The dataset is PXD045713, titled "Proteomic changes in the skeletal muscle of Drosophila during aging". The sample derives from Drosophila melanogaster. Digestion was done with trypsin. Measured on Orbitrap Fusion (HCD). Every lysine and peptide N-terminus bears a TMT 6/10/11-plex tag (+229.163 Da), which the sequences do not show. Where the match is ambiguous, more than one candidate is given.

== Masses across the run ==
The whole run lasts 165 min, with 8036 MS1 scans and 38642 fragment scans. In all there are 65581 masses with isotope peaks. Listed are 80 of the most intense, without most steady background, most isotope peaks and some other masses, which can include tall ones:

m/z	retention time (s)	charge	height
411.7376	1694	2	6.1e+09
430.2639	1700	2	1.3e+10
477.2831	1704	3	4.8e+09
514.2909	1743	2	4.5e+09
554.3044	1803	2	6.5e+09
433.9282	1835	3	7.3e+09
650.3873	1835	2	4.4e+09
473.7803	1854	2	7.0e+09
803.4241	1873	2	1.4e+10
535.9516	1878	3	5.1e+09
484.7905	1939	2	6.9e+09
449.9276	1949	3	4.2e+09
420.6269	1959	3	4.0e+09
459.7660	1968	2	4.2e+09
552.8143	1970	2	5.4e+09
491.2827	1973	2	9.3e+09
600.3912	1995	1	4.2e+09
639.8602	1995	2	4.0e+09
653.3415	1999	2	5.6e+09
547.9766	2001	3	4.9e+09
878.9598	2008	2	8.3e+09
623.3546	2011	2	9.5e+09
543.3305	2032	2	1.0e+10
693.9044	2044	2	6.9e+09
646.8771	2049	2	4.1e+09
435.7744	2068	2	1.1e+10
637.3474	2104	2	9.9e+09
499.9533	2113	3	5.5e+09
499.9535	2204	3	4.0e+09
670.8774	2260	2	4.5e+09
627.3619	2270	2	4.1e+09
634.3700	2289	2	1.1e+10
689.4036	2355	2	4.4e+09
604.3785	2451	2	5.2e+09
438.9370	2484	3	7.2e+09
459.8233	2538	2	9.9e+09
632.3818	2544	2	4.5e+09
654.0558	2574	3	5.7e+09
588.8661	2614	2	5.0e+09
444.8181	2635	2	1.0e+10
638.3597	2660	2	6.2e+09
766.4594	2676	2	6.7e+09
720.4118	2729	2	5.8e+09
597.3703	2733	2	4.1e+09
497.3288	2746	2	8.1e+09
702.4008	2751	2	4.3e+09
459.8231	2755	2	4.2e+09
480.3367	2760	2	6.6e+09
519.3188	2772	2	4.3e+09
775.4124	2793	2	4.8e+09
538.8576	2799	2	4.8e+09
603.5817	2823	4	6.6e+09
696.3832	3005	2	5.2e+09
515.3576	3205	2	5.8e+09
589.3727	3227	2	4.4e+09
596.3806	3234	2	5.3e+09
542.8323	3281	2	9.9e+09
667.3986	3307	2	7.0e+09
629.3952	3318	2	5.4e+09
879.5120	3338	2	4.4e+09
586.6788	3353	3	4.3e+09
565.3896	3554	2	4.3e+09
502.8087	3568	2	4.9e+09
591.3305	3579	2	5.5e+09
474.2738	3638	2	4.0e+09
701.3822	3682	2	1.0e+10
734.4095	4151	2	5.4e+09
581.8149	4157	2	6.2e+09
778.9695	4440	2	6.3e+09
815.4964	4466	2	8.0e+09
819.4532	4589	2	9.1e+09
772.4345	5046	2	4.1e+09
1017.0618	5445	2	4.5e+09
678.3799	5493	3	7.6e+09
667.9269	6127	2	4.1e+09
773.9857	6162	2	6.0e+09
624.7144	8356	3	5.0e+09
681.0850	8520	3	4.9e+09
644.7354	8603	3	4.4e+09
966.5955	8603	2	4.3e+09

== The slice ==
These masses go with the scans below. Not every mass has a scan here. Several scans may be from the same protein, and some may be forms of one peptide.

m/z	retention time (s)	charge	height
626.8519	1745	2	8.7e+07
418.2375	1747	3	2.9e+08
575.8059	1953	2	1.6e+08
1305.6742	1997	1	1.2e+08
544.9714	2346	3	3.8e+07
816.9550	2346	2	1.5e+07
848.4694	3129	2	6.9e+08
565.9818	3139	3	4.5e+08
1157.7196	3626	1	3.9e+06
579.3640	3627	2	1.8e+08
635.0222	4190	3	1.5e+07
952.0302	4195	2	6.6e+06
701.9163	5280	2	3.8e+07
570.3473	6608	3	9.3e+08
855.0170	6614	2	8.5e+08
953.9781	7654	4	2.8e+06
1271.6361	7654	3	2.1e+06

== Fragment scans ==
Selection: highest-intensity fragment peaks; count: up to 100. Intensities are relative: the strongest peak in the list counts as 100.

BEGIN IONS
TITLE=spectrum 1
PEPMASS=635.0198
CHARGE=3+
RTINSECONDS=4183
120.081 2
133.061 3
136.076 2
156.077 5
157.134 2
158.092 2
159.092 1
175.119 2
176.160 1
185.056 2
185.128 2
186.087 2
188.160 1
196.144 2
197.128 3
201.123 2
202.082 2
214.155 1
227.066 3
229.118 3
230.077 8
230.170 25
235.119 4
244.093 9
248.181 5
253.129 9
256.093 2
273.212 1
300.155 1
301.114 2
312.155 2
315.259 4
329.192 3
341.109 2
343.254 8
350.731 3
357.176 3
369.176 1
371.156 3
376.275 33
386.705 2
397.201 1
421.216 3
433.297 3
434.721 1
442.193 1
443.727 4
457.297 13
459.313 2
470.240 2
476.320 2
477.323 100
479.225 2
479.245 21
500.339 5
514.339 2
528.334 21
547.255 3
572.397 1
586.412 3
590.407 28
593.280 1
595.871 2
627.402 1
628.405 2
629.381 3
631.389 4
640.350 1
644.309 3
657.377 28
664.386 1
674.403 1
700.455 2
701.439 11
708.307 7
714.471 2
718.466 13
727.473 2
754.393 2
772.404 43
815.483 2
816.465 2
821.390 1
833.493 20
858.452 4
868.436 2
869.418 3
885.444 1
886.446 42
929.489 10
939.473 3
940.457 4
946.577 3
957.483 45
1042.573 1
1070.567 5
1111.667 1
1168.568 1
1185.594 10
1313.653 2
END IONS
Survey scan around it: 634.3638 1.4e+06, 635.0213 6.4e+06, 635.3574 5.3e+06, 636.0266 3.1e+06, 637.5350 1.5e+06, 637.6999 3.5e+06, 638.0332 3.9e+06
Explained peaks:
- 477.323: y2
- 957.483: b7
- 772.404: b5
- 886.446: b6
- 376.275: y1
- 590.407: y3
- 657.377: b4
- 230.170: intact tag
- 528.334: b3
- 833.493: y5
- 457.297: b2
- 718.466: y4
- 701.439: y4-NH3
- 929.489: a7
- 1185.594: b9
- 244.093: int. DQ
- 343.254: b1
- 230.077: int. DN
- 1070.567: b8
- 500.339: a3
- 315.259: a1
- 858.452: a6
- 940.457: b7-NH3
- 229.118: int. LD
- 357.176: int. LDQ
- 629.381: a4
- 946.577: y6
- 869.418: b6-NH3
- 939.473: b7-H2O
- 350.731: y4-H2O^2+
- 459.313: y2-H2O
- 1313.653: b10
- 816.465: y5-NH3
- 186.087: int. NA
- 157.134: int. AL-CO
- 815.483: y5-H2O
- 868.436: b6-H2O
- 185.128: int. AL
- 754.393: b5-H2O
- 201.123: int. LD-CO
- 301.114: int. DNA
- 202.082: int. DN-CO
- 700.455: y4-H2O
- 158.092: int. NA-CO
- 1168.568: b9-NH3
- 1042.573: a8
- 640.350: b4-NH3
- 300.155: int. ALD
- 572.397: y3-H2O
Peptide candidates:
  INAEDNALDQITK (near certain, 99%)
Protein: LD07988p (Dmel\CG8578, Q9VXN3)

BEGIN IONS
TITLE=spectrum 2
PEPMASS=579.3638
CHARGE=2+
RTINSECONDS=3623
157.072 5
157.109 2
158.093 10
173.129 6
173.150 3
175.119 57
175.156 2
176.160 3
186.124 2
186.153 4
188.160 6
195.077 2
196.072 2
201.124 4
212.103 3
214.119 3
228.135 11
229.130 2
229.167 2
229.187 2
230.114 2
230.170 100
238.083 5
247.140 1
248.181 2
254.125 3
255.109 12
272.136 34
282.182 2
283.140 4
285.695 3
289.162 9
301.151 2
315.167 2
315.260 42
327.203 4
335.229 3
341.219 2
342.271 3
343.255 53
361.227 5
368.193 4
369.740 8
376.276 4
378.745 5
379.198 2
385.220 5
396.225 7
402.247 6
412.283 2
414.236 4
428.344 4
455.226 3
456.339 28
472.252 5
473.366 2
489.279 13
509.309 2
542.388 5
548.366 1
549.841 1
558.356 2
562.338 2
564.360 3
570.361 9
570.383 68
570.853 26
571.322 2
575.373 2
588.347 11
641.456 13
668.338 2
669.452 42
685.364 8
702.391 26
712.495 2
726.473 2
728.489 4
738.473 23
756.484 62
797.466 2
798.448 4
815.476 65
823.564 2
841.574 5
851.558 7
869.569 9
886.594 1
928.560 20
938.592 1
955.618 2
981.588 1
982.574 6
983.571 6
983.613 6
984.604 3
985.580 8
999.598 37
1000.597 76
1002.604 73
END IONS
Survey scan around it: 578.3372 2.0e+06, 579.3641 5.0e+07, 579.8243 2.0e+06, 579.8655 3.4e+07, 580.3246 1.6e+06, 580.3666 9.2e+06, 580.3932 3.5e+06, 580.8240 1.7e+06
Explained peaks:
- 230.170: intact tag
- 570.383: b3
- 815.476: y7
- 756.484: b5
- 175.119: y1
- 343.255: b1
- 315.260: a1
- 669.452: b4
- 272.136: y2-NH3
- 456.339: b2
- 702.391: y6
- 570.853: p-NH3^2+
- 738.473: b5-H2O
- 641.456: a4
- 489.279: y4
- 228.135: int. LN
- 588.347: y5
- 158.093: y1-NH3
- 869.569: b6
- 570.361: p-H2O^2+
- 289.162: y2
- 685.364: y6-NH3
- 851.558: b6-H2O
- 983.613: b7
- 173.129: int. SI-CO
- 402.247: y3
- 385.220: y3-NH3
- 472.252: y4-NH3
- 542.388: a3
- 841.574: a6
- 728.489: a5
- 798.448: y7-NH3
- 414.236: int. LNVS
- 283.140: int. NVS-H2O
- 201.124: int. SI
- 327.203: int. LNV
- 428.344: a2
- 214.119: int. NV
- 186.124: int. NV-CO
- 797.466: y7-H2O
- 157.109: y1-H2O
- 301.151: int. NVS
- 315.167: int. SIN
- 571.322: y5-NH3
- 955.618: a7
Peptide candidates:
  ILNVSINR (near certain, 99%)
Protein: Ras suppressor protein 1 (ics, Q9V428)

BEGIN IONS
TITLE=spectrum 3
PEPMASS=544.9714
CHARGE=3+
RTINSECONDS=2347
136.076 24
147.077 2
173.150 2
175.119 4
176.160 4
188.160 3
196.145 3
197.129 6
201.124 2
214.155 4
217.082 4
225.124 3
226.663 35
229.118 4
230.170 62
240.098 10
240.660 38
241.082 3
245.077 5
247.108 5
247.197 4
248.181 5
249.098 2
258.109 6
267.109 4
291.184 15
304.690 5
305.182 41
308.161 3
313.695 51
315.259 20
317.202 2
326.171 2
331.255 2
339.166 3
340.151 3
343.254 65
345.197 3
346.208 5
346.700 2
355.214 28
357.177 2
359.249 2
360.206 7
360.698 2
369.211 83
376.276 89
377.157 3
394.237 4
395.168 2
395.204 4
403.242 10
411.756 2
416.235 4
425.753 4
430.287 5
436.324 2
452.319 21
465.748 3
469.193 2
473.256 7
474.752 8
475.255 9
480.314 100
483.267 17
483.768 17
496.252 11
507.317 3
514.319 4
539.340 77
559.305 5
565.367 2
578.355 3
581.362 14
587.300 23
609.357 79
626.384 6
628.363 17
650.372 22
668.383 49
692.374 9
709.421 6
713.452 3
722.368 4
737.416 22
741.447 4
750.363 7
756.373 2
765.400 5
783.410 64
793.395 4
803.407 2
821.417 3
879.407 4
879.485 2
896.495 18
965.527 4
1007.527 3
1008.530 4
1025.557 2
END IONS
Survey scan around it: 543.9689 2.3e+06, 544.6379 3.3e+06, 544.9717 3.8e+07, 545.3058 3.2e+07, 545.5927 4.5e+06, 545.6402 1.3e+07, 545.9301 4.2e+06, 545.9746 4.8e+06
Explained peaks:
- 480.314: b2
- 376.276: y1
- 369.211: b4^2+
- 609.357: b3
- 539.340: y2
- 343.254: b1
- 783.410: y4
- 230.170: intact tag
- 668.383: y3
- 305.182: b3^2+
- 240.660: b2^2+
- 136.076: immonium Y
- 650.372: y3-H2O
- 737.416: b4
- 452.319: a2
- 315.259: a1
- 896.495: y5
- 483.768: b6^2+ isotope
- 483.267: b6^2+
- 581.362: a3
- 240.098: int. EQ-H2O
- 475.255: b6-NH3^2+ isotope
- 474.752: b6-NH3^2+
- 360.206: b4-H2O^2+
- 709.421: a4
- 258.109: int. EQ
- 245.077: int. DE
- 765.400: y4-H2O
- 965.527: b6
- 217.082: int. DE-CO
- 425.753: b5^2+
- 267.109: int. HE
- 229.118: int. LD
- 1008.530: y6-NH3 isotope
- 1007.527: y6-NH3
- 377.157: int. HEQ-H2O
- 360.698: b4-NH3^2+
- 249.098: int. HE-H2O
- 395.168: int. HEQ
- 201.124: int. LD-CO
- 359.249: y1-NH3
- 357.177: int. QLD
Peptide candidates:
  LHEQLDEYK (near certain, 99%)
Protein: LD07988p (Dmel\CG8578, Q9VXN3)

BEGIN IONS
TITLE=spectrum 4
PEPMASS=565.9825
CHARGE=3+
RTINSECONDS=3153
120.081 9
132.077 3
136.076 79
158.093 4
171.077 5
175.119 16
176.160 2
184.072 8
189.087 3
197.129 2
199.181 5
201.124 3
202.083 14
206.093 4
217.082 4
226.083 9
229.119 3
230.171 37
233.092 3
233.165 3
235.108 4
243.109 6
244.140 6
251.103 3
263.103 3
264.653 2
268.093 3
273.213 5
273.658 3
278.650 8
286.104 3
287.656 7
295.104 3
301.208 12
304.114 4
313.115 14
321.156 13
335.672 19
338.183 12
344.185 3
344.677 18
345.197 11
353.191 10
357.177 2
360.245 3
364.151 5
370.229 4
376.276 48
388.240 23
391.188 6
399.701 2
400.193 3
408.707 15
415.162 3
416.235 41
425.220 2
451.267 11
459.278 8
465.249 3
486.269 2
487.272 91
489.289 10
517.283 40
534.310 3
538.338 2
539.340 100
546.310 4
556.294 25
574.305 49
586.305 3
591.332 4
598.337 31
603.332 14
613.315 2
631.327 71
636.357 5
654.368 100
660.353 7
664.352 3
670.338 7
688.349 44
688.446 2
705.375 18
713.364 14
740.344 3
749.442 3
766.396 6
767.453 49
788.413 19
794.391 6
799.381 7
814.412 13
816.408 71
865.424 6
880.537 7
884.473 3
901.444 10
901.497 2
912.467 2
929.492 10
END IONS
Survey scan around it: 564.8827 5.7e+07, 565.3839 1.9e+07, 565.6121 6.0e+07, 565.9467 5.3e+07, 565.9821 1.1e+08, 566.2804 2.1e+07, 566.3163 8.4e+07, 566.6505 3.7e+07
Explained peaks:
- 539.340: y2
- 654.368: y3
- 487.272: b3
- 136.076: immonium Y
- 816.408: b6
- 767.453: y4
- 574.305: b4
- 376.276: y1
- 688.349: b5
- 416.235: b2
- 230.171: intact tag
- 556.294: b4-H2O
- 388.240: a2
- 788.413: a6
- 202.083: int. SN
- 345.197: b1
- 929.492: b7
- 459.278: a3
- 184.072: int. SN-H2O
- 799.381: b6-NH3
- 880.537: y5
- 660.353: a5
- 670.338: b5-H2O
- 243.109: int. NQ
- 636.357: y3-H2O
- 546.310: a4
- 229.119: int. ID
- 201.124: int. ID-CO
- 749.442: y4-H2O
- 912.467: b7-NH3
- 901.497: a7
Peptide candidates:
  DAASNQLIDYK (near certain, 99%)
Protein: Catalase (Cat, P17336)

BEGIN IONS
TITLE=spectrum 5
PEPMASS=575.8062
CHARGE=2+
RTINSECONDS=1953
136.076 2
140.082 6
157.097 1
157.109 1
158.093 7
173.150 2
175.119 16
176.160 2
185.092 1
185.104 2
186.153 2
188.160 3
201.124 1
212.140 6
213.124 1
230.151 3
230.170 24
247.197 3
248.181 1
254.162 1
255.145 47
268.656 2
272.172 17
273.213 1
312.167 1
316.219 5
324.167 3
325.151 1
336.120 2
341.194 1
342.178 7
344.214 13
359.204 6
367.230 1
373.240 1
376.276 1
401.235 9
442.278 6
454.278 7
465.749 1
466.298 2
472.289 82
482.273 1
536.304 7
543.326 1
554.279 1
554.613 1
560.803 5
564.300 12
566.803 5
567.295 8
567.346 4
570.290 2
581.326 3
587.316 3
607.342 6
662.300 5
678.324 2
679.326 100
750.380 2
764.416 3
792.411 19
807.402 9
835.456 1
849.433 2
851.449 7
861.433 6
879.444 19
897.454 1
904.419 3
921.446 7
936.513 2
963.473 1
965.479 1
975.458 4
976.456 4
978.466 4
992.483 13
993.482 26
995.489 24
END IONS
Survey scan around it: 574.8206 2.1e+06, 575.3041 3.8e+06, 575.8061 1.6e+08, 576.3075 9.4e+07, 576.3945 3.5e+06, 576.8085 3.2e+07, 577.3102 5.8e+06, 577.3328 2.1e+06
Explained peaks:
- 679.326: b4
- 472.289: y4
- 255.145: y2-NH3
- 230.170: intact tag
- 792.411: b5
- 879.444: b6
- 272.172: y2
- 175.119: y1
- 344.214: b1
- 564.300: b3
- 401.235: b2
- 807.402: y7
- 567.295: p-NH3^2+
- 342.178: y3-NH3
- 454.278: y4-H2O
- 536.304: a3
- 851.449: a6
- 158.093: y1-NH3
- 359.204: y3
- 861.433: b6-H2O
- 316.219: a1
- 662.300: b4-NH3
- 566.803: p-H2O^2+
- 587.316: y5
- 764.416: a5
- 336.120: int. GYD
- 570.290: y5-NH3
- 136.076: immonium Y
- 750.380: y6
- 373.240: a2
- 201.124: int. LS
- 185.092: int. SP
- 254.162: y2-H2O
- 341.194: y3-H2O
- 157.109: y1-H2O
- 157.097: int. SP-CO
Peptide candidates:
  NGYDLSPR (near certain, 99%)
Protein: Proteasome subunit beta (Prosbeta4, Q9VJJ0)

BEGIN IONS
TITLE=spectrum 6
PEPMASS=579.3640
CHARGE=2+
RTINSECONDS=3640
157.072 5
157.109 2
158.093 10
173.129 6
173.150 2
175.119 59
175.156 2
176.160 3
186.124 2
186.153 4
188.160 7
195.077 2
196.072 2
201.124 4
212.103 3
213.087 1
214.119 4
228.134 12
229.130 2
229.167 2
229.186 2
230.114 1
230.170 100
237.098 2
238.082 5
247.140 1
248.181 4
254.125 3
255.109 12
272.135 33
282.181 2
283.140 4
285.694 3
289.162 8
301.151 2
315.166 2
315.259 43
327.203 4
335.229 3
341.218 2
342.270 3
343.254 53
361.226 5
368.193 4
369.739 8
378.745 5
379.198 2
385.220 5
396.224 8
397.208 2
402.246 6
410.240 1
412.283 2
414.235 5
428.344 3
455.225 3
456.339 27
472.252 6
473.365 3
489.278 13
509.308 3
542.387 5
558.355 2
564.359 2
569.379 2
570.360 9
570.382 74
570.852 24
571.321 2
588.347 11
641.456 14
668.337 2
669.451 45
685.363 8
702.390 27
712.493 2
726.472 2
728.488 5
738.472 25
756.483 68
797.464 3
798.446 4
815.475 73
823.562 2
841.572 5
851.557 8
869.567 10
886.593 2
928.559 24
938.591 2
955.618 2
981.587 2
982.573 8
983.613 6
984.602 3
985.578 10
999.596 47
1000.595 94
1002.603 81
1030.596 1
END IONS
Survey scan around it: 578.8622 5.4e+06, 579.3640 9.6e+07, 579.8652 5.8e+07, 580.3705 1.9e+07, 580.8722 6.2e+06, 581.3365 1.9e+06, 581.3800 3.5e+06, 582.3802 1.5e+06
The same precursor as scan 2 and at about the same time. The peaks in common include that scan's b7, y1, y2, y3, y4, y5, y6 and y7.
Explained peaks:
- 230.170: intact tag
- 570.382: b3
- 815.475: y7
- 756.483: b5
- 175.119: y1
- 343.254: b1
- 669.451: b4
- 315.259: a1
- 272.135: y2-NH3
- 456.339: b2
- 702.390: y6
- 738.472: b5-H2O
- 570.852: p-NH3^2+
- 641.456: a4
- 489.278: y4
- 228.134: int. LN
- 588.347: y5
- 158.093: y1-NH3
- 869.567: b6
- 570.360: p-H2O^2+
- 685.363: y6-NH3
- 289.162: y2
- 851.557: b6-H2O
- 472.252: y4-NH3
- 173.129: int. SI-CO
- 983.613: b7
- 402.246: y3
- 385.220: y3-NH3
- 542.387: a3
- 841.572: a6
- 728.488: a5
- 414.235: int. LNVS
- 327.203: int. LNV
- 798.446: y7-NH3
- 201.124: int. SI
- 214.119: int. NV
- 283.140: int. NVS-H2O
- 428.344: a2
- 797.464: y7-H2O
- 955.618: a7
- 301.151: int. NVS
- 186.124: int. NV-CO
- 157.109: y1-H2O
- 315.166: int. SIN
- 571.321: y5-NH3
Peptide candidates:
  ILNVSINR (near certain, 99%)
Protein: Ras suppressor protein 1 (ics, Q9V428)

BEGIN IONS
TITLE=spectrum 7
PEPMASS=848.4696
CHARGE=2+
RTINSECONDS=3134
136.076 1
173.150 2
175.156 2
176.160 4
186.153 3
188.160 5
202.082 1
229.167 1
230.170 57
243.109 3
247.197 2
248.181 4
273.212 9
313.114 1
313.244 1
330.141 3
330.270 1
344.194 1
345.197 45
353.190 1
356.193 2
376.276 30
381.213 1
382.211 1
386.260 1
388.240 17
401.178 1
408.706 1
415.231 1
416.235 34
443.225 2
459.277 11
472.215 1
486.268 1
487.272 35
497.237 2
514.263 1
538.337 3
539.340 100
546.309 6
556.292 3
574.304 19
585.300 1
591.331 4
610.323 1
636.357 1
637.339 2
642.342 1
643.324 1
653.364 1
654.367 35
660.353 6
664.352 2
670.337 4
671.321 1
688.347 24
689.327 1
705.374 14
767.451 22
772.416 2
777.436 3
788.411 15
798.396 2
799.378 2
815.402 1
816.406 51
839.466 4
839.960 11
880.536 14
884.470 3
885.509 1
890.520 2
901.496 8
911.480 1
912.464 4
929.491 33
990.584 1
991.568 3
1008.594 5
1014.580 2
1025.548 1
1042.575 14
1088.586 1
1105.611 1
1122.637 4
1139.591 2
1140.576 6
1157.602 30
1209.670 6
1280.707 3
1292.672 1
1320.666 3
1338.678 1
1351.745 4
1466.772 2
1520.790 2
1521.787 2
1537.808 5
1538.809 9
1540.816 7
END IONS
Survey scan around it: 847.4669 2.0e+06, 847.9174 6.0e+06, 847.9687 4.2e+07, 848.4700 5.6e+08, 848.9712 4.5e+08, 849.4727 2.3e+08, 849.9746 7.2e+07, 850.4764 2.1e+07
The same neutral mass as scan 4, in a different charge state and at about the same time. Recurring here: that scan's b5, b6, b7, y1, y2, y3, y4 and y5.
Explained peaks:
- 539.340: y2
- 230.170: intact tag
- 816.406: b6
- 345.197: b1
- 654.367: y3
- 487.272: b3
- 416.235: b2
- 929.491: b7
- 1157.602: b9
- 376.276: y1
- 688.347: b5
- 767.451: y4
- 574.304: b4
- 388.240: a2
- 788.411: a6
- 880.536: y5
- 1042.575: b8
- 459.277: a3
- 839.960: p-NH3^2+
- 901.496: a7
- 1209.670: y8
- 660.353: a5
- 546.309: a4
- 1140.576: b9-NH3
- 1008.594: y6
- 1122.637: y7
- 839.466: p-H2O^2+
- 1351.745: y10
- 670.337: b5-H2O
- 912.464: b7-NH3
- 1280.707: y9
- 330.141: int. SNQ
- 991.568: y6-NH3
- 556.292: b4-H2O
- 243.109: int. NQ
- 1320.666: b10
- 798.396: b6-H2O
- 443.225: int. SNQL
- 356.193: int. NQL
- 799.378: b6-NH3
- 1014.580: a8
- 1139.591: b9-H2O
- 637.339: y3-NH3
- 1025.548: b8-NH3
- 911.480: b7-H2O
- 401.178: int. ASNQ
- 136.076: immonium Y
- 990.584: y6-H2O
- 202.082: int. SN
- 1105.611: y7-NH3
- 1292.672: a10
- 636.357: y3-H2O
- 671.321: b5-NH3
Peptide candidates:
  DAASNQLIDYK (near certain, 99%)
Protein: Catalase (Cat, P17336)

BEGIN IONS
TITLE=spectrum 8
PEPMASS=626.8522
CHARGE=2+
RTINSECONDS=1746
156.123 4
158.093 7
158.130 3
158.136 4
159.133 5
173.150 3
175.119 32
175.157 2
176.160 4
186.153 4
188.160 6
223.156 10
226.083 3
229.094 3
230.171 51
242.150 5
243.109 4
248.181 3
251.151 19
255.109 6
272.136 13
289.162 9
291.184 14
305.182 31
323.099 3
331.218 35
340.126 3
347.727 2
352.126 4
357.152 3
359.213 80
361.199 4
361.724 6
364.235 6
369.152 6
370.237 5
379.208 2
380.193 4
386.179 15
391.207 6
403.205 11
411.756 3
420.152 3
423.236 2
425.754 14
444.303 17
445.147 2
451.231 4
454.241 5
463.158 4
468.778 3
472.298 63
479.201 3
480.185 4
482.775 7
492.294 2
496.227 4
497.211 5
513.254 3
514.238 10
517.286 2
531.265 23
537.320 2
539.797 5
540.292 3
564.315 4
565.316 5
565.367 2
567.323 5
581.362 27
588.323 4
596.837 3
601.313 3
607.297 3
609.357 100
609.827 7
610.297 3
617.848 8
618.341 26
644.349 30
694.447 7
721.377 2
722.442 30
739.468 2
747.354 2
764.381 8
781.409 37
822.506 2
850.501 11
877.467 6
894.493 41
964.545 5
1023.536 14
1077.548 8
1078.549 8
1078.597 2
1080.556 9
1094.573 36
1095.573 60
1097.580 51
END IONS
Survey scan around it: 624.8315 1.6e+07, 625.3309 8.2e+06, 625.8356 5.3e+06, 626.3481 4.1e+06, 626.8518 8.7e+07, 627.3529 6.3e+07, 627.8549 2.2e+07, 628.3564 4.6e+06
Explained peaks:
- 609.357: b3
- 359.213: b1
- 472.298: b2
- 230.171: intact tag
- 894.493: y7
- 781.409: y6
- 331.218: a1
- 175.119: y1
- 644.349: y5
- 722.442: b4
- 581.362: a3
- 618.341: p-NH3^2+
- 531.265: y4
- 251.151: int. LH
- 444.303: a2
- 386.179: y3-NH3
- 425.754: b5^2+
- 272.136: y2-NH3
- 850.501: b5
- 403.205: y3
- 223.156: int. LH-CO
- 514.238: y4-NH3
- 289.162: y2
- 764.381: y6-NH3
- 617.848: p-H2O^2+
- 694.447: a4
- 482.775: b6^2+
- 158.093: y1-NH3
- 364.235: int. LHI
- 361.724: b4^2+
- 391.207: y6^2+
- 877.467: y7-NH3
- 242.150: int. IQ
- 964.545: b6
- 539.797: b7^2+
- 243.109: int. QN
- 513.254: y4-H2O
- 357.152: int. QNN
- 229.094: int. NN
- 492.294: int. LHIQ
- 379.208: int. HIQ
- 822.506: a5
Peptide candidates:
  ELHIQNNR (near certain, 99%)
Protein: Ras suppressor protein 1 (ics, Q9V428)

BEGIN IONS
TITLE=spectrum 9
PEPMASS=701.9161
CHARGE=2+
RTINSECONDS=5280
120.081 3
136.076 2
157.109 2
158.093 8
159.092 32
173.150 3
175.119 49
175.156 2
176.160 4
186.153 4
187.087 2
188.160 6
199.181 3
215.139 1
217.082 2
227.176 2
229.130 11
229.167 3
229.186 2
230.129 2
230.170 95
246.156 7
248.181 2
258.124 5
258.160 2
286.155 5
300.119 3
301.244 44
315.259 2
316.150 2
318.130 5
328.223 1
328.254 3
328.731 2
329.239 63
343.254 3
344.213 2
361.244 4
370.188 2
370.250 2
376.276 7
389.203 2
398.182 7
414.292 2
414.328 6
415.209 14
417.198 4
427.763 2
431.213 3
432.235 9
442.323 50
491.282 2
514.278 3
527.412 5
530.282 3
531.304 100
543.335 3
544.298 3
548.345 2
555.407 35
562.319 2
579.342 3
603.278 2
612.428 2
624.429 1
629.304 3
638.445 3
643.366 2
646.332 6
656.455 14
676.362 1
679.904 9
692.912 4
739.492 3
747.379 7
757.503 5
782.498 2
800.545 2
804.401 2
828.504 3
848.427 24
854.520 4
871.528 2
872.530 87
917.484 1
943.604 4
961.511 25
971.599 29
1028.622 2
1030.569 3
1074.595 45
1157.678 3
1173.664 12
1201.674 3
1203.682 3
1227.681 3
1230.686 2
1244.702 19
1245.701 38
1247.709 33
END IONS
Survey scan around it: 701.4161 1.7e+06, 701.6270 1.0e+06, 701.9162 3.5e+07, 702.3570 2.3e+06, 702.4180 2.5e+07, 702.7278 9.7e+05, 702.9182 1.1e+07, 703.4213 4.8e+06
Explained peaks:
- 531.304: y4
- 230.170: intact tag
- 872.530: b6
- 329.239: b1
- 442.323: b2
- 175.119: y1
- 1074.595: y9
- 301.244: a1
- 555.407: b3
- 159.092: immonium W
- 971.599: b7
- 961.511: y8
- 848.427: y7
- 415.209: y3-NH3
- 656.455: b4
- 229.130: y2-NH3
- 432.235: y3
- 158.093: y1-NH3
- 246.156: y2
- 747.379: y6
- 646.332: y5
- 414.328: a2
- 318.130: int. TTD
- 757.503: b5
- 527.412: a3
- 286.155: int. VW
- 258.124: int. WA
- 854.520: b6-H2O
- 692.912: p-H2O^2+
- 943.604: a7
- 417.198: int. TTDV
- 1157.678: b8
- 739.492: b5-H2O
- 629.304: y5-NH3
- 638.445: b4-H2O
- 300.119: int. TTD-H2O
- 514.278: y4-NH3
- 199.181: int. LI-CO
- 431.213: int. ITTD
- 227.176: int. LI
- 258.160: int. VW-CO
- 230.129: int. WA-CO
- 157.109: y1-H2O
- 316.150: int. TDV
- 217.082: int. TD
- 215.139: int. IT
- 328.223: int. LIT
Peptide candidates:
  VLITTDVWAR (near certain, 99%)
Protein: Eukaryotic initiation factor 4A-III (CG7483, Q9VHS8)

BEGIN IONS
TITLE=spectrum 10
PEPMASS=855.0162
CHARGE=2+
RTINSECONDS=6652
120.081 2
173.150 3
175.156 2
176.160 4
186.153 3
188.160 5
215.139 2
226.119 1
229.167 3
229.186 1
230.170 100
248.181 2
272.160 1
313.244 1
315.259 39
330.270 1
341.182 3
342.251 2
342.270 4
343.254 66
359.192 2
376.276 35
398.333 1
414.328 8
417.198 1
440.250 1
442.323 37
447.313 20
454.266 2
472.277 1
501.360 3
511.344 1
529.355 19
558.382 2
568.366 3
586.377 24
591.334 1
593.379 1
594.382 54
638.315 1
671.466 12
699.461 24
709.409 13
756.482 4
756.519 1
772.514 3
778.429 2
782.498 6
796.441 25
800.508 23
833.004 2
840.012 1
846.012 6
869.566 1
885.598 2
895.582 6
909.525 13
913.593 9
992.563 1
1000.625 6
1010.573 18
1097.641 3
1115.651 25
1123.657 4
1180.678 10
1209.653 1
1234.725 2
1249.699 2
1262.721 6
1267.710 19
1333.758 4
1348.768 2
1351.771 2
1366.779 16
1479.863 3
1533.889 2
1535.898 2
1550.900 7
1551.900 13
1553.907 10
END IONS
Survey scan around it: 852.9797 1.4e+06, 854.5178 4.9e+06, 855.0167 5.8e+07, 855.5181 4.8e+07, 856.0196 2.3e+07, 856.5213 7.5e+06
Explained peaks:
- 230.170: intact tag
- 343.254: b1
- 594.382: y3
- 315.259: a1
- 442.323: b2
- 376.276: y1
- 796.441: y5
- 1115.651: b9
- 699.461: b5
- 586.377: b4
- 800.508: b6
- 447.313: y2
- 529.355: b3
- 1267.710: y10
- 1010.573: y7
- 1366.779: y11
- 909.525: y6
- 709.409: y4
- 671.466: a5
- 1180.678: y9
- 913.593: b7
- 414.328: a2
- 846.012: p-H2O^2+
- 895.582: b7-H2O
- 782.498: b6-H2O
- 1000.625: b8
- 1262.721: b10
- 1333.758: b11
- 1123.657: y8
- 568.366: b4-H2O
- 501.360: a3
- 772.514: a6
- 1097.641: b9-H2O
- 885.598: a7
- 1249.699: y10-H2O
- 1234.725: a10
- 359.192: int. SGLT
- 1348.768: y11-H2O
- 558.382: a4
- 215.139: int. LT
- 778.429: y5-H2O
- 120.081: immonium F
- 992.563: y7-H2O
- 511.344: b3-H2O
- 417.198: int. TLSD
- 272.160: int. GLT
Peptide candidates:
  IVSGLTLSDFAK (near certain, 99%)
Protein: Malate dehydrogenase (Mdh1, Q8MQS7)

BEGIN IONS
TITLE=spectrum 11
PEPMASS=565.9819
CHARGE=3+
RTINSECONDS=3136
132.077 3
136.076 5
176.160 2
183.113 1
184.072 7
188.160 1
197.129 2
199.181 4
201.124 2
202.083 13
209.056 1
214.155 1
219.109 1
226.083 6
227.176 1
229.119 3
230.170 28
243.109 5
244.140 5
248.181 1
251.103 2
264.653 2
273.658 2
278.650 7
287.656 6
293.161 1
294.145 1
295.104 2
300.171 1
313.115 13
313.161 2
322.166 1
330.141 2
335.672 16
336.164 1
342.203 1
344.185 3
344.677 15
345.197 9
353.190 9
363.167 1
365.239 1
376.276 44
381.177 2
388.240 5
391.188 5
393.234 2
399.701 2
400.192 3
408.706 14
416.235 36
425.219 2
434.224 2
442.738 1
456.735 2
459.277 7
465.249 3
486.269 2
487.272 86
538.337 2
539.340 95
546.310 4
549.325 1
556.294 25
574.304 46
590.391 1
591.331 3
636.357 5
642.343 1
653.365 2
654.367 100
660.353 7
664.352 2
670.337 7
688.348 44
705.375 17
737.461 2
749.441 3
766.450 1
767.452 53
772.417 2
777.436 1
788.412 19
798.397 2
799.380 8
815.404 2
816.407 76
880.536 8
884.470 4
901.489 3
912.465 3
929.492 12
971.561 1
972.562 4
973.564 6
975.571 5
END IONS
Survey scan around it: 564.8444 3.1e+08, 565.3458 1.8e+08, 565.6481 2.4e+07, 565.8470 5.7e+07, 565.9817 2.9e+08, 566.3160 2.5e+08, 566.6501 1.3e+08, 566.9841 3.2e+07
Same neutral mass as scan 7, in a different charge state and at about the same time. The peaks in common include scan 7's b5, b6, b7, y1, y2, y3, y4 and y5.
Explained peaks:
- 654.367: y3
- 539.340: y2
- 487.272: b3
- 816.407: b6
- 767.452: y4
- 574.304: b4
- 376.276: y1
- 688.348: b5
- 416.235: b2
- 230.170: intact tag
- 556.294: b4-H2O
- 788.412: a6
- 202.083: int. SN
- 929.492: b7
- 345.197: b1
- 880.536: y5
- 799.380: b6-NH3
- 670.337: b5-H2O
- 184.072: int. SN-H2O
- 459.277: a3
- 660.353: a5
- 136.076: immonium Y
- 636.357: y3-H2O
- 243.109: int. NQ
- 388.240: a2
- 546.310: a4
- 199.181: int. LI-CO
- 912.465: b7-NH3
- 229.119: int. ID
- 749.441: y4-H2O
- 201.124: int. ID-CO
- 330.141: int. SNQ
- 798.397: b6-H2O
- 342.203: int. LID
- 227.176: int. LI
Peptide candidates:
  DAASNQLIDYK (near certain, 99%)
Protein: Catalase (Cat, P17336)

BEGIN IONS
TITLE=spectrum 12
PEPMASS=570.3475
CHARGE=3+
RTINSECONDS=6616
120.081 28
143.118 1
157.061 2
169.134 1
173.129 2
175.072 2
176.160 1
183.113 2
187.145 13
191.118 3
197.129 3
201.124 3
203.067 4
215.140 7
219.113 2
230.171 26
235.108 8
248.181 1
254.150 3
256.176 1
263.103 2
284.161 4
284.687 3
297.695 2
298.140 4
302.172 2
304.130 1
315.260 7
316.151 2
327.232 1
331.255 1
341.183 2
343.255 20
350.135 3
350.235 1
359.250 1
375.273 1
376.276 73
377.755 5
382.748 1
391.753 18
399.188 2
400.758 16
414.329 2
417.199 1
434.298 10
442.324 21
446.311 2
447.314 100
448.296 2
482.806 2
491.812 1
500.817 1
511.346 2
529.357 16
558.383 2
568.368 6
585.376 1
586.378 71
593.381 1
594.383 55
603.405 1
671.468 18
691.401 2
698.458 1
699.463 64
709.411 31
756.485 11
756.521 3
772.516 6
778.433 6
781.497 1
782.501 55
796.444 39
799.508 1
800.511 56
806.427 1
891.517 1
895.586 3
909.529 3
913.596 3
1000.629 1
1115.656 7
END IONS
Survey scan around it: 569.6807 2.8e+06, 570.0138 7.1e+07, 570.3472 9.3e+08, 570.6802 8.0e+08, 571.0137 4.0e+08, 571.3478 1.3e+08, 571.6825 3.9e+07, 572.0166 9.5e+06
The same neutral mass as scan 10, at another charge. Shared peaks include that scan's b8, b9, y1, y2, y3, y4, y5 and y6.
Explained peaks:
- 447.314: y2
- 376.276: y1
- 586.378: b4
- 699.463: b5
- 800.511: b6
- 594.383: y3
- 782.501: b6-H2O
- 796.444: y5
- 709.411: y4
- 120.081: immonium F
- 230.171: intact tag
- 442.324: b2
- 343.255: b1
- 671.468: a5
- 529.357: b3
- 187.145: int. LT-CO
- 235.108: int. DF-CO
- 315.260: a1
- 215.140: int. LT
- 1115.656: b9
- 568.368: b4-H2O
- 778.433: y5-H2O
- 772.516: a6
- 298.140: int. LSD-H2O
- 284.161: int. TLS-H2O
- 203.067: int. SD
- 909.529: y6
- 201.124: int. LS
- 191.118: int. FA-CO
- 197.129: int. LT-H2O
- 913.596: b7
- 895.586: b7-H2O
- 350.135: int. SDF
- 316.151: int. LSD
- 297.695: y3^2+
- 511.346: b3-H2O
- 558.383: a4
- 175.072: int. SD-CO
- 691.401: y4-H2O
- 414.329: a2
- 263.103: int. DF
- 183.113: int. LS-H2O
- 302.172: int. TLS
- 173.129: int. LS-CO
- 219.113: int. FA
- 359.250: y1-NH3
- 1000.629: b8
- 891.517: y6-H2O
- 417.199: int. TLSD
Peptide candidates:
  IVSGLTLSDFAK (near certain, 99%)
Protein: Malate dehydrogenase (Mdh1, Q8MQS7)

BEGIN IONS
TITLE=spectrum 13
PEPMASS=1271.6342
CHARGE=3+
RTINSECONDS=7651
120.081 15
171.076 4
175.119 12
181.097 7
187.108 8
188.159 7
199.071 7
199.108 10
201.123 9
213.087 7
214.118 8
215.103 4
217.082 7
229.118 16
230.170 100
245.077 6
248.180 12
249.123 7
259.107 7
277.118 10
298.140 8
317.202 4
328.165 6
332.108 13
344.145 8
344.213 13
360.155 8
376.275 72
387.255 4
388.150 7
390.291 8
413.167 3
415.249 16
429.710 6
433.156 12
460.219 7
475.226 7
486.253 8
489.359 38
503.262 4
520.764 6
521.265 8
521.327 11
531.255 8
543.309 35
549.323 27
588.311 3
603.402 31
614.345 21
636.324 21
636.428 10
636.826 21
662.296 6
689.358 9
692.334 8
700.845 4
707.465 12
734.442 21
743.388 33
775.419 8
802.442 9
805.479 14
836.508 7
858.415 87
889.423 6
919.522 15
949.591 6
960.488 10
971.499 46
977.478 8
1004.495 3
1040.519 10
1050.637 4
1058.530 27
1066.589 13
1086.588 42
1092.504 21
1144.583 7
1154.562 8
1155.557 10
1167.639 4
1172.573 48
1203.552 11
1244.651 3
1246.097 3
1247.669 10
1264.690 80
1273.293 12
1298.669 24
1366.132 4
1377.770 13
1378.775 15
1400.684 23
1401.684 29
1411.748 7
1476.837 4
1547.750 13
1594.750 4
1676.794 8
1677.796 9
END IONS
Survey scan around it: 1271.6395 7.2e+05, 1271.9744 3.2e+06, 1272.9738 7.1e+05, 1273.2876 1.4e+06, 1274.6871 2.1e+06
Explained peaks:
- 230.170: intact tag
- 858.415: b6
- 1264.690: y9
- 376.275: y1
- 1172.573: b9
- 971.499: b7
- 489.359: y2
- 543.309: b3
- 743.388: b5
- 603.402: y3
- 1401.684: b11 isotope
- 1058.530: b8
- 1400.684: b11
- 614.345: b4
- 734.442: y4
- 415.249: b2
- 229.118: int. DL
- 919.522: y6
- 120.081: immonium F
- 1378.775: y10 isotope
- 805.479: y5
- 332.108: int. SED
- 344.213: b1
- 1547.750: b12
- 1377.770: y10
- 1066.589: y7
- 433.156: int. TSED
- 1247.669: y9-NH3
- 1155.557: b9-H2O isotope
- 1040.519: b8-H2O
- 277.118: int. EF
- 199.108: int. PT
- 201.123: int. LS
- 1677.796: b13 isotope
- 531.255: int. PTFNA
- 344.145: int. EDV
- 1154.562: b9-H2O
- 187.108: int. DV-CO
- 214.118: int. NV
- 1676.794: b13
- 460.219: int. PTFN
- 1144.583: a9
- 249.123: int. TF
- 259.107: int. EF-H2O
- 199.071: int. SE-H2O
- 181.097: int. PT-H2O
- 217.082: int. SE
- 245.077: int. ED
- 662.296: int. PTFNAM
- 1167.639: y8
- 1476.837: y11
- 387.255: a2
- 215.103: int. DV
Peptide candidates:
  NAQAEDLSNVEFETSEDVEVIPTFNAMNLK (near certain, 99%)
Protein: Eukaryotic initiation factor 4A-III (CG7483, Q9VHS8)

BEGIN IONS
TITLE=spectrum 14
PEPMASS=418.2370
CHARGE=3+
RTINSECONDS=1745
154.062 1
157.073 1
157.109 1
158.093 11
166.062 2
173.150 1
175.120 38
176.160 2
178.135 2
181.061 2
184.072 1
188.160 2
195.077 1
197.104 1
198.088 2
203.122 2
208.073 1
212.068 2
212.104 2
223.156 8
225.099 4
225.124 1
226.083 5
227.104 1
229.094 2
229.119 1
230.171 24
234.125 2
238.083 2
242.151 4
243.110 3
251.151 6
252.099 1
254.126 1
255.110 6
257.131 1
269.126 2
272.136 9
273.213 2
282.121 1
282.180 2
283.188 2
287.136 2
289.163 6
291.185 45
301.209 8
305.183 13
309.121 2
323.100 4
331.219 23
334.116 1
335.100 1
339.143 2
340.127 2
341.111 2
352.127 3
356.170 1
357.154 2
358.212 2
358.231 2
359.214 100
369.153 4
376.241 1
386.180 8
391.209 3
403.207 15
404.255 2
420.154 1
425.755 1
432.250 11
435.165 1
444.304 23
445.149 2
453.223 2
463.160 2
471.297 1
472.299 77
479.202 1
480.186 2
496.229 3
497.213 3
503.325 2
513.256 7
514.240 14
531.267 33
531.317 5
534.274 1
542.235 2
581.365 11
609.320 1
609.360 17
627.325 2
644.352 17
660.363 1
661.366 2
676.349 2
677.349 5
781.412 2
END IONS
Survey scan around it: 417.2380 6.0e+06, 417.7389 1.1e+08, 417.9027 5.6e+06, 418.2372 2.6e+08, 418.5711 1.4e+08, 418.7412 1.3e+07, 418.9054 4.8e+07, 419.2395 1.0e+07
Same neutral mass as scan 8, in a different charge state and at about the same time. Shared peaks include scan 8's b5^2+, y1, y2, y3, y4, y5, y6 and y6^2+.
Explained peaks:
- 359.214: b1
- 472.299: b2
- 175.120: y1
- 531.267: y4
- 230.171: intact tag
- 331.219: a1
- 444.304: a2
- 644.352: y5
- 609.360: b3
- 403.207: y3
- 514.240: y4-NH3
- 305.183: b3^2+
- 581.365: a3
- 158.093: y1-NH3
- 272.136: y2-NH3
- 223.156: int. LH-CO
- 386.180: y3-NH3
- 513.256: y4-H2O
- 251.151: int. LH
- 289.163: y2
- 242.151: int. IQ
- 243.110: int. QN
- 391.209: y6^2+
- 229.094: int. NN
- 357.154: int. QNN
- 627.325: y5-NH3
- 781.412: y6
- 157.109: y1-H2O
- 425.755: b5^2+
Peptide candidates:
  ELHIQNNR (near certain, 99%)
Protein: Ras suppressor protein 1 (ics, Q9V428)

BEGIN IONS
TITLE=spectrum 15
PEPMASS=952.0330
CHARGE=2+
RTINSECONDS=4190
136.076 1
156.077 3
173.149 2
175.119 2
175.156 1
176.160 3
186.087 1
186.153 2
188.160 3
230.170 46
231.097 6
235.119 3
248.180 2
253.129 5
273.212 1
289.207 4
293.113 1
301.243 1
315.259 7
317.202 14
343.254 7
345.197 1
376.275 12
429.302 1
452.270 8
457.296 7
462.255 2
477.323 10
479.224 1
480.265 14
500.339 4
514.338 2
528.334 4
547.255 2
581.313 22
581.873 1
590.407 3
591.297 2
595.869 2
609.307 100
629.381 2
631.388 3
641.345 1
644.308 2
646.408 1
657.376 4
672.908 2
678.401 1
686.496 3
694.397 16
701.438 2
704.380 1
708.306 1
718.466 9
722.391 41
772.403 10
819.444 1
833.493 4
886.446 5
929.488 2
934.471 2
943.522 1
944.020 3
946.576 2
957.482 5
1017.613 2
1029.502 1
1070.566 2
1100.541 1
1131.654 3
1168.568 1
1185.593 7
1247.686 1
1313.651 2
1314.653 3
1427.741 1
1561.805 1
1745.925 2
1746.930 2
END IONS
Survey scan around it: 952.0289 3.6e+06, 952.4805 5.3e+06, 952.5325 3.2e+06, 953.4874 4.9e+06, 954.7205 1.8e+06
Same neutral mass as scan 1, at another charge and at about the same time. The peaks in common include scan 1's b9, b10, y1, y2, y3, y4, y5 and y6.
Explained peaks:
- 230.170: intact tag
- 376.275: y1
- 772.403: b5
- 477.323: y2
- 718.466: y4
- 315.259: a1
- 343.254: b1
- 457.296: b2
- 1185.593: b9
- 886.446: b6
- 957.482: b7
- 500.339: a3
- 657.376: b4
- 833.493: y5
- 528.334: b3
- 590.407: y3
- 944.020: p-NH3^2+ isotope
- 1131.654: y8
- 1314.653: b10 isotope
- 701.438: y4-NH3
- 946.576: y6
- 1313.651: b10
- 1070.566: b8
- 629.381: a4
- 929.488: a7
- 1017.613: y7
- 943.522: p-NH3^2+
- 429.302: a2
- 1168.568: b9-NH3
Peptide candidates:
  INAEDNALDQITK (near certain, 99%)
Protein: LD07988p (Dmel\CG8578, Q9VXN3)

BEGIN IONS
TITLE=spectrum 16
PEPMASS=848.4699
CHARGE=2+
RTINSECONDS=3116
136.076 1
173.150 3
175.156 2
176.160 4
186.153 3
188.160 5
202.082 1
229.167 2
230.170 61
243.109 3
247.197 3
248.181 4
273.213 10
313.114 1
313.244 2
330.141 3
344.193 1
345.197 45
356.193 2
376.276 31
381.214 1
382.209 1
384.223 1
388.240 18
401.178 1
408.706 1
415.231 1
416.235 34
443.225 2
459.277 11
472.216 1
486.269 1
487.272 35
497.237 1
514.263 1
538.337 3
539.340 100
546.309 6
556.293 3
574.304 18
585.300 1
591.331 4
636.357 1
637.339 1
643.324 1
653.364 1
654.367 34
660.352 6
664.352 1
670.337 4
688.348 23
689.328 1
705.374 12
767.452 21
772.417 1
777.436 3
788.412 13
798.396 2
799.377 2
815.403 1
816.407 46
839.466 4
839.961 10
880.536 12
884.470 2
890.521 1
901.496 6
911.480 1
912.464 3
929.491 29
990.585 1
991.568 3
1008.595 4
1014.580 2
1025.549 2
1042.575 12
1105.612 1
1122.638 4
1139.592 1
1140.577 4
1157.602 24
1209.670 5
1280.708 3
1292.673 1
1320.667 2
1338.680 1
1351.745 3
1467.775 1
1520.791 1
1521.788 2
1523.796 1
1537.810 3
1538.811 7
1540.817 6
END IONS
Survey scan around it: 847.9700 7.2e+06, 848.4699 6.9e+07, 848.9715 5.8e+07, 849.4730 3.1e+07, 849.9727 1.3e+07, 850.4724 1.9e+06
Same neutral mass as scan 4, in a different charge state. Shared peaks include that scan's b5, b6, b7, y1, y2, y3, y4 and y5.
Explained peaks:
- 539.340: y2
- 230.170: intact tag
- 816.407: b6
- 345.197: b1
- 487.272: b3
- 416.235: b2
- 654.367: y3
- 376.276: y1
- 929.491: b7
- 1157.602: b9
- 688.348: b5
- 767.452: y4
- 574.304: b4
- 388.240: a2
- 788.412: a6
- 880.536: y5
- 1042.575: b8
- 459.277: a3
- 839.961: p-NH3^2+
- 901.496: a7
- 660.352: a5
- 546.309: a4
- 1209.670: y8
- 839.466: p-H2O^2+
- 1140.577: b9-NH3
- 670.337: b5-H2O
- 1122.638: y7
- 1008.595: y6
- 243.109: int. NQ
- 1351.745: y10
- 330.141: int. SNQ
- 556.293: b4-H2O
- 912.464: b7-NH3
- 1280.708: y9
- 991.568: y6-NH3
- 1320.667: b10
- 443.225: int. SNQL
- 1014.580: a8
- 356.193: int. NQL
- 798.396: b6-H2O
- 799.377: b6-NH3
- 1025.549: b8-NH3
- 1139.592: b9-H2O
- 401.178: int. ASNQ
- 911.480: b7-H2O
- 637.339: y3-NH3
- 636.357: y3-H2O
- 136.076: immonium Y
- 202.082: int. SN
- 990.585: y6-H2O
- 1292.673: a10
- 1105.612: y7-NH3
Peptide candidates:
  DAASNQLIDYK (near certain, 99%)
Protein: Catalase (Cat, P17336)

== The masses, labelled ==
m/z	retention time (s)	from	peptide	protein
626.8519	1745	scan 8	ELHIQNNR	ics
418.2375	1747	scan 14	ELHIQNNR	ics
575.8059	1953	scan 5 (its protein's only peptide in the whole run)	NGYDLSPR	Prosbeta4 (rests on one peptide)
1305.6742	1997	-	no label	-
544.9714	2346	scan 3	LHEQLDEYK	LD07988p (Q9VXN3)
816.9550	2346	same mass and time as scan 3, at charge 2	LHEQLDEYK	LD07988p (Q9VXN3)
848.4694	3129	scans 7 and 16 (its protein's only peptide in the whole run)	DAASNQLIDYK	Cat (rests on one peptide)
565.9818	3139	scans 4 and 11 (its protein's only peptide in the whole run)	DAASNQLIDYK	Cat (rests on one peptide)
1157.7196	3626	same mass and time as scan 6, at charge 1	ILNVSINR	ics
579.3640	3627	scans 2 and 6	ILNVSINR	ics
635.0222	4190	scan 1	INAEDNALDQITK	LD07988p (Q9VXN3)
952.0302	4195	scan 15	INAEDNALDQITK	LD07988p (Q9VXN3)
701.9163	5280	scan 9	VLITTDVWAR	CG7483
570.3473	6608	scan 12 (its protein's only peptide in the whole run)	IVSGLTLSDFAK	Mdh1 (rests on one peptide)
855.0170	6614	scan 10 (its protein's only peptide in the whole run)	IVSGLTLSDFAK	Mdh1 (rests on one peptide)
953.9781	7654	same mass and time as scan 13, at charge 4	NAQAEDLSNVEFETSEDVEVIPTFNAMNLK	CG7483
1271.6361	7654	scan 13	NAQAEDLSNVEFETSEDVEVIPTFNAMNLK	CG7483

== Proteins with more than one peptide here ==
- Scans 1, 3 and 15: 2 peptides of LD07988p (Dmel\CG8578, Q9VXN3). These scans cover residues 16-28 and 266-274 of its 396 residues.
- Scans 2, 6, 8 and 14: 2 peptides of Ras suppressor protein 1 (ics, Q9V428). These scans cover residues 100-107 and 194-201 of its 283 residues.
- Scans 9 and 13: 2 peptides of Eukaryotic initiation factor 4A-III (CG7483, Q9VHS8). These scans cover residues 5-34 and 318-327 of its 399 residues.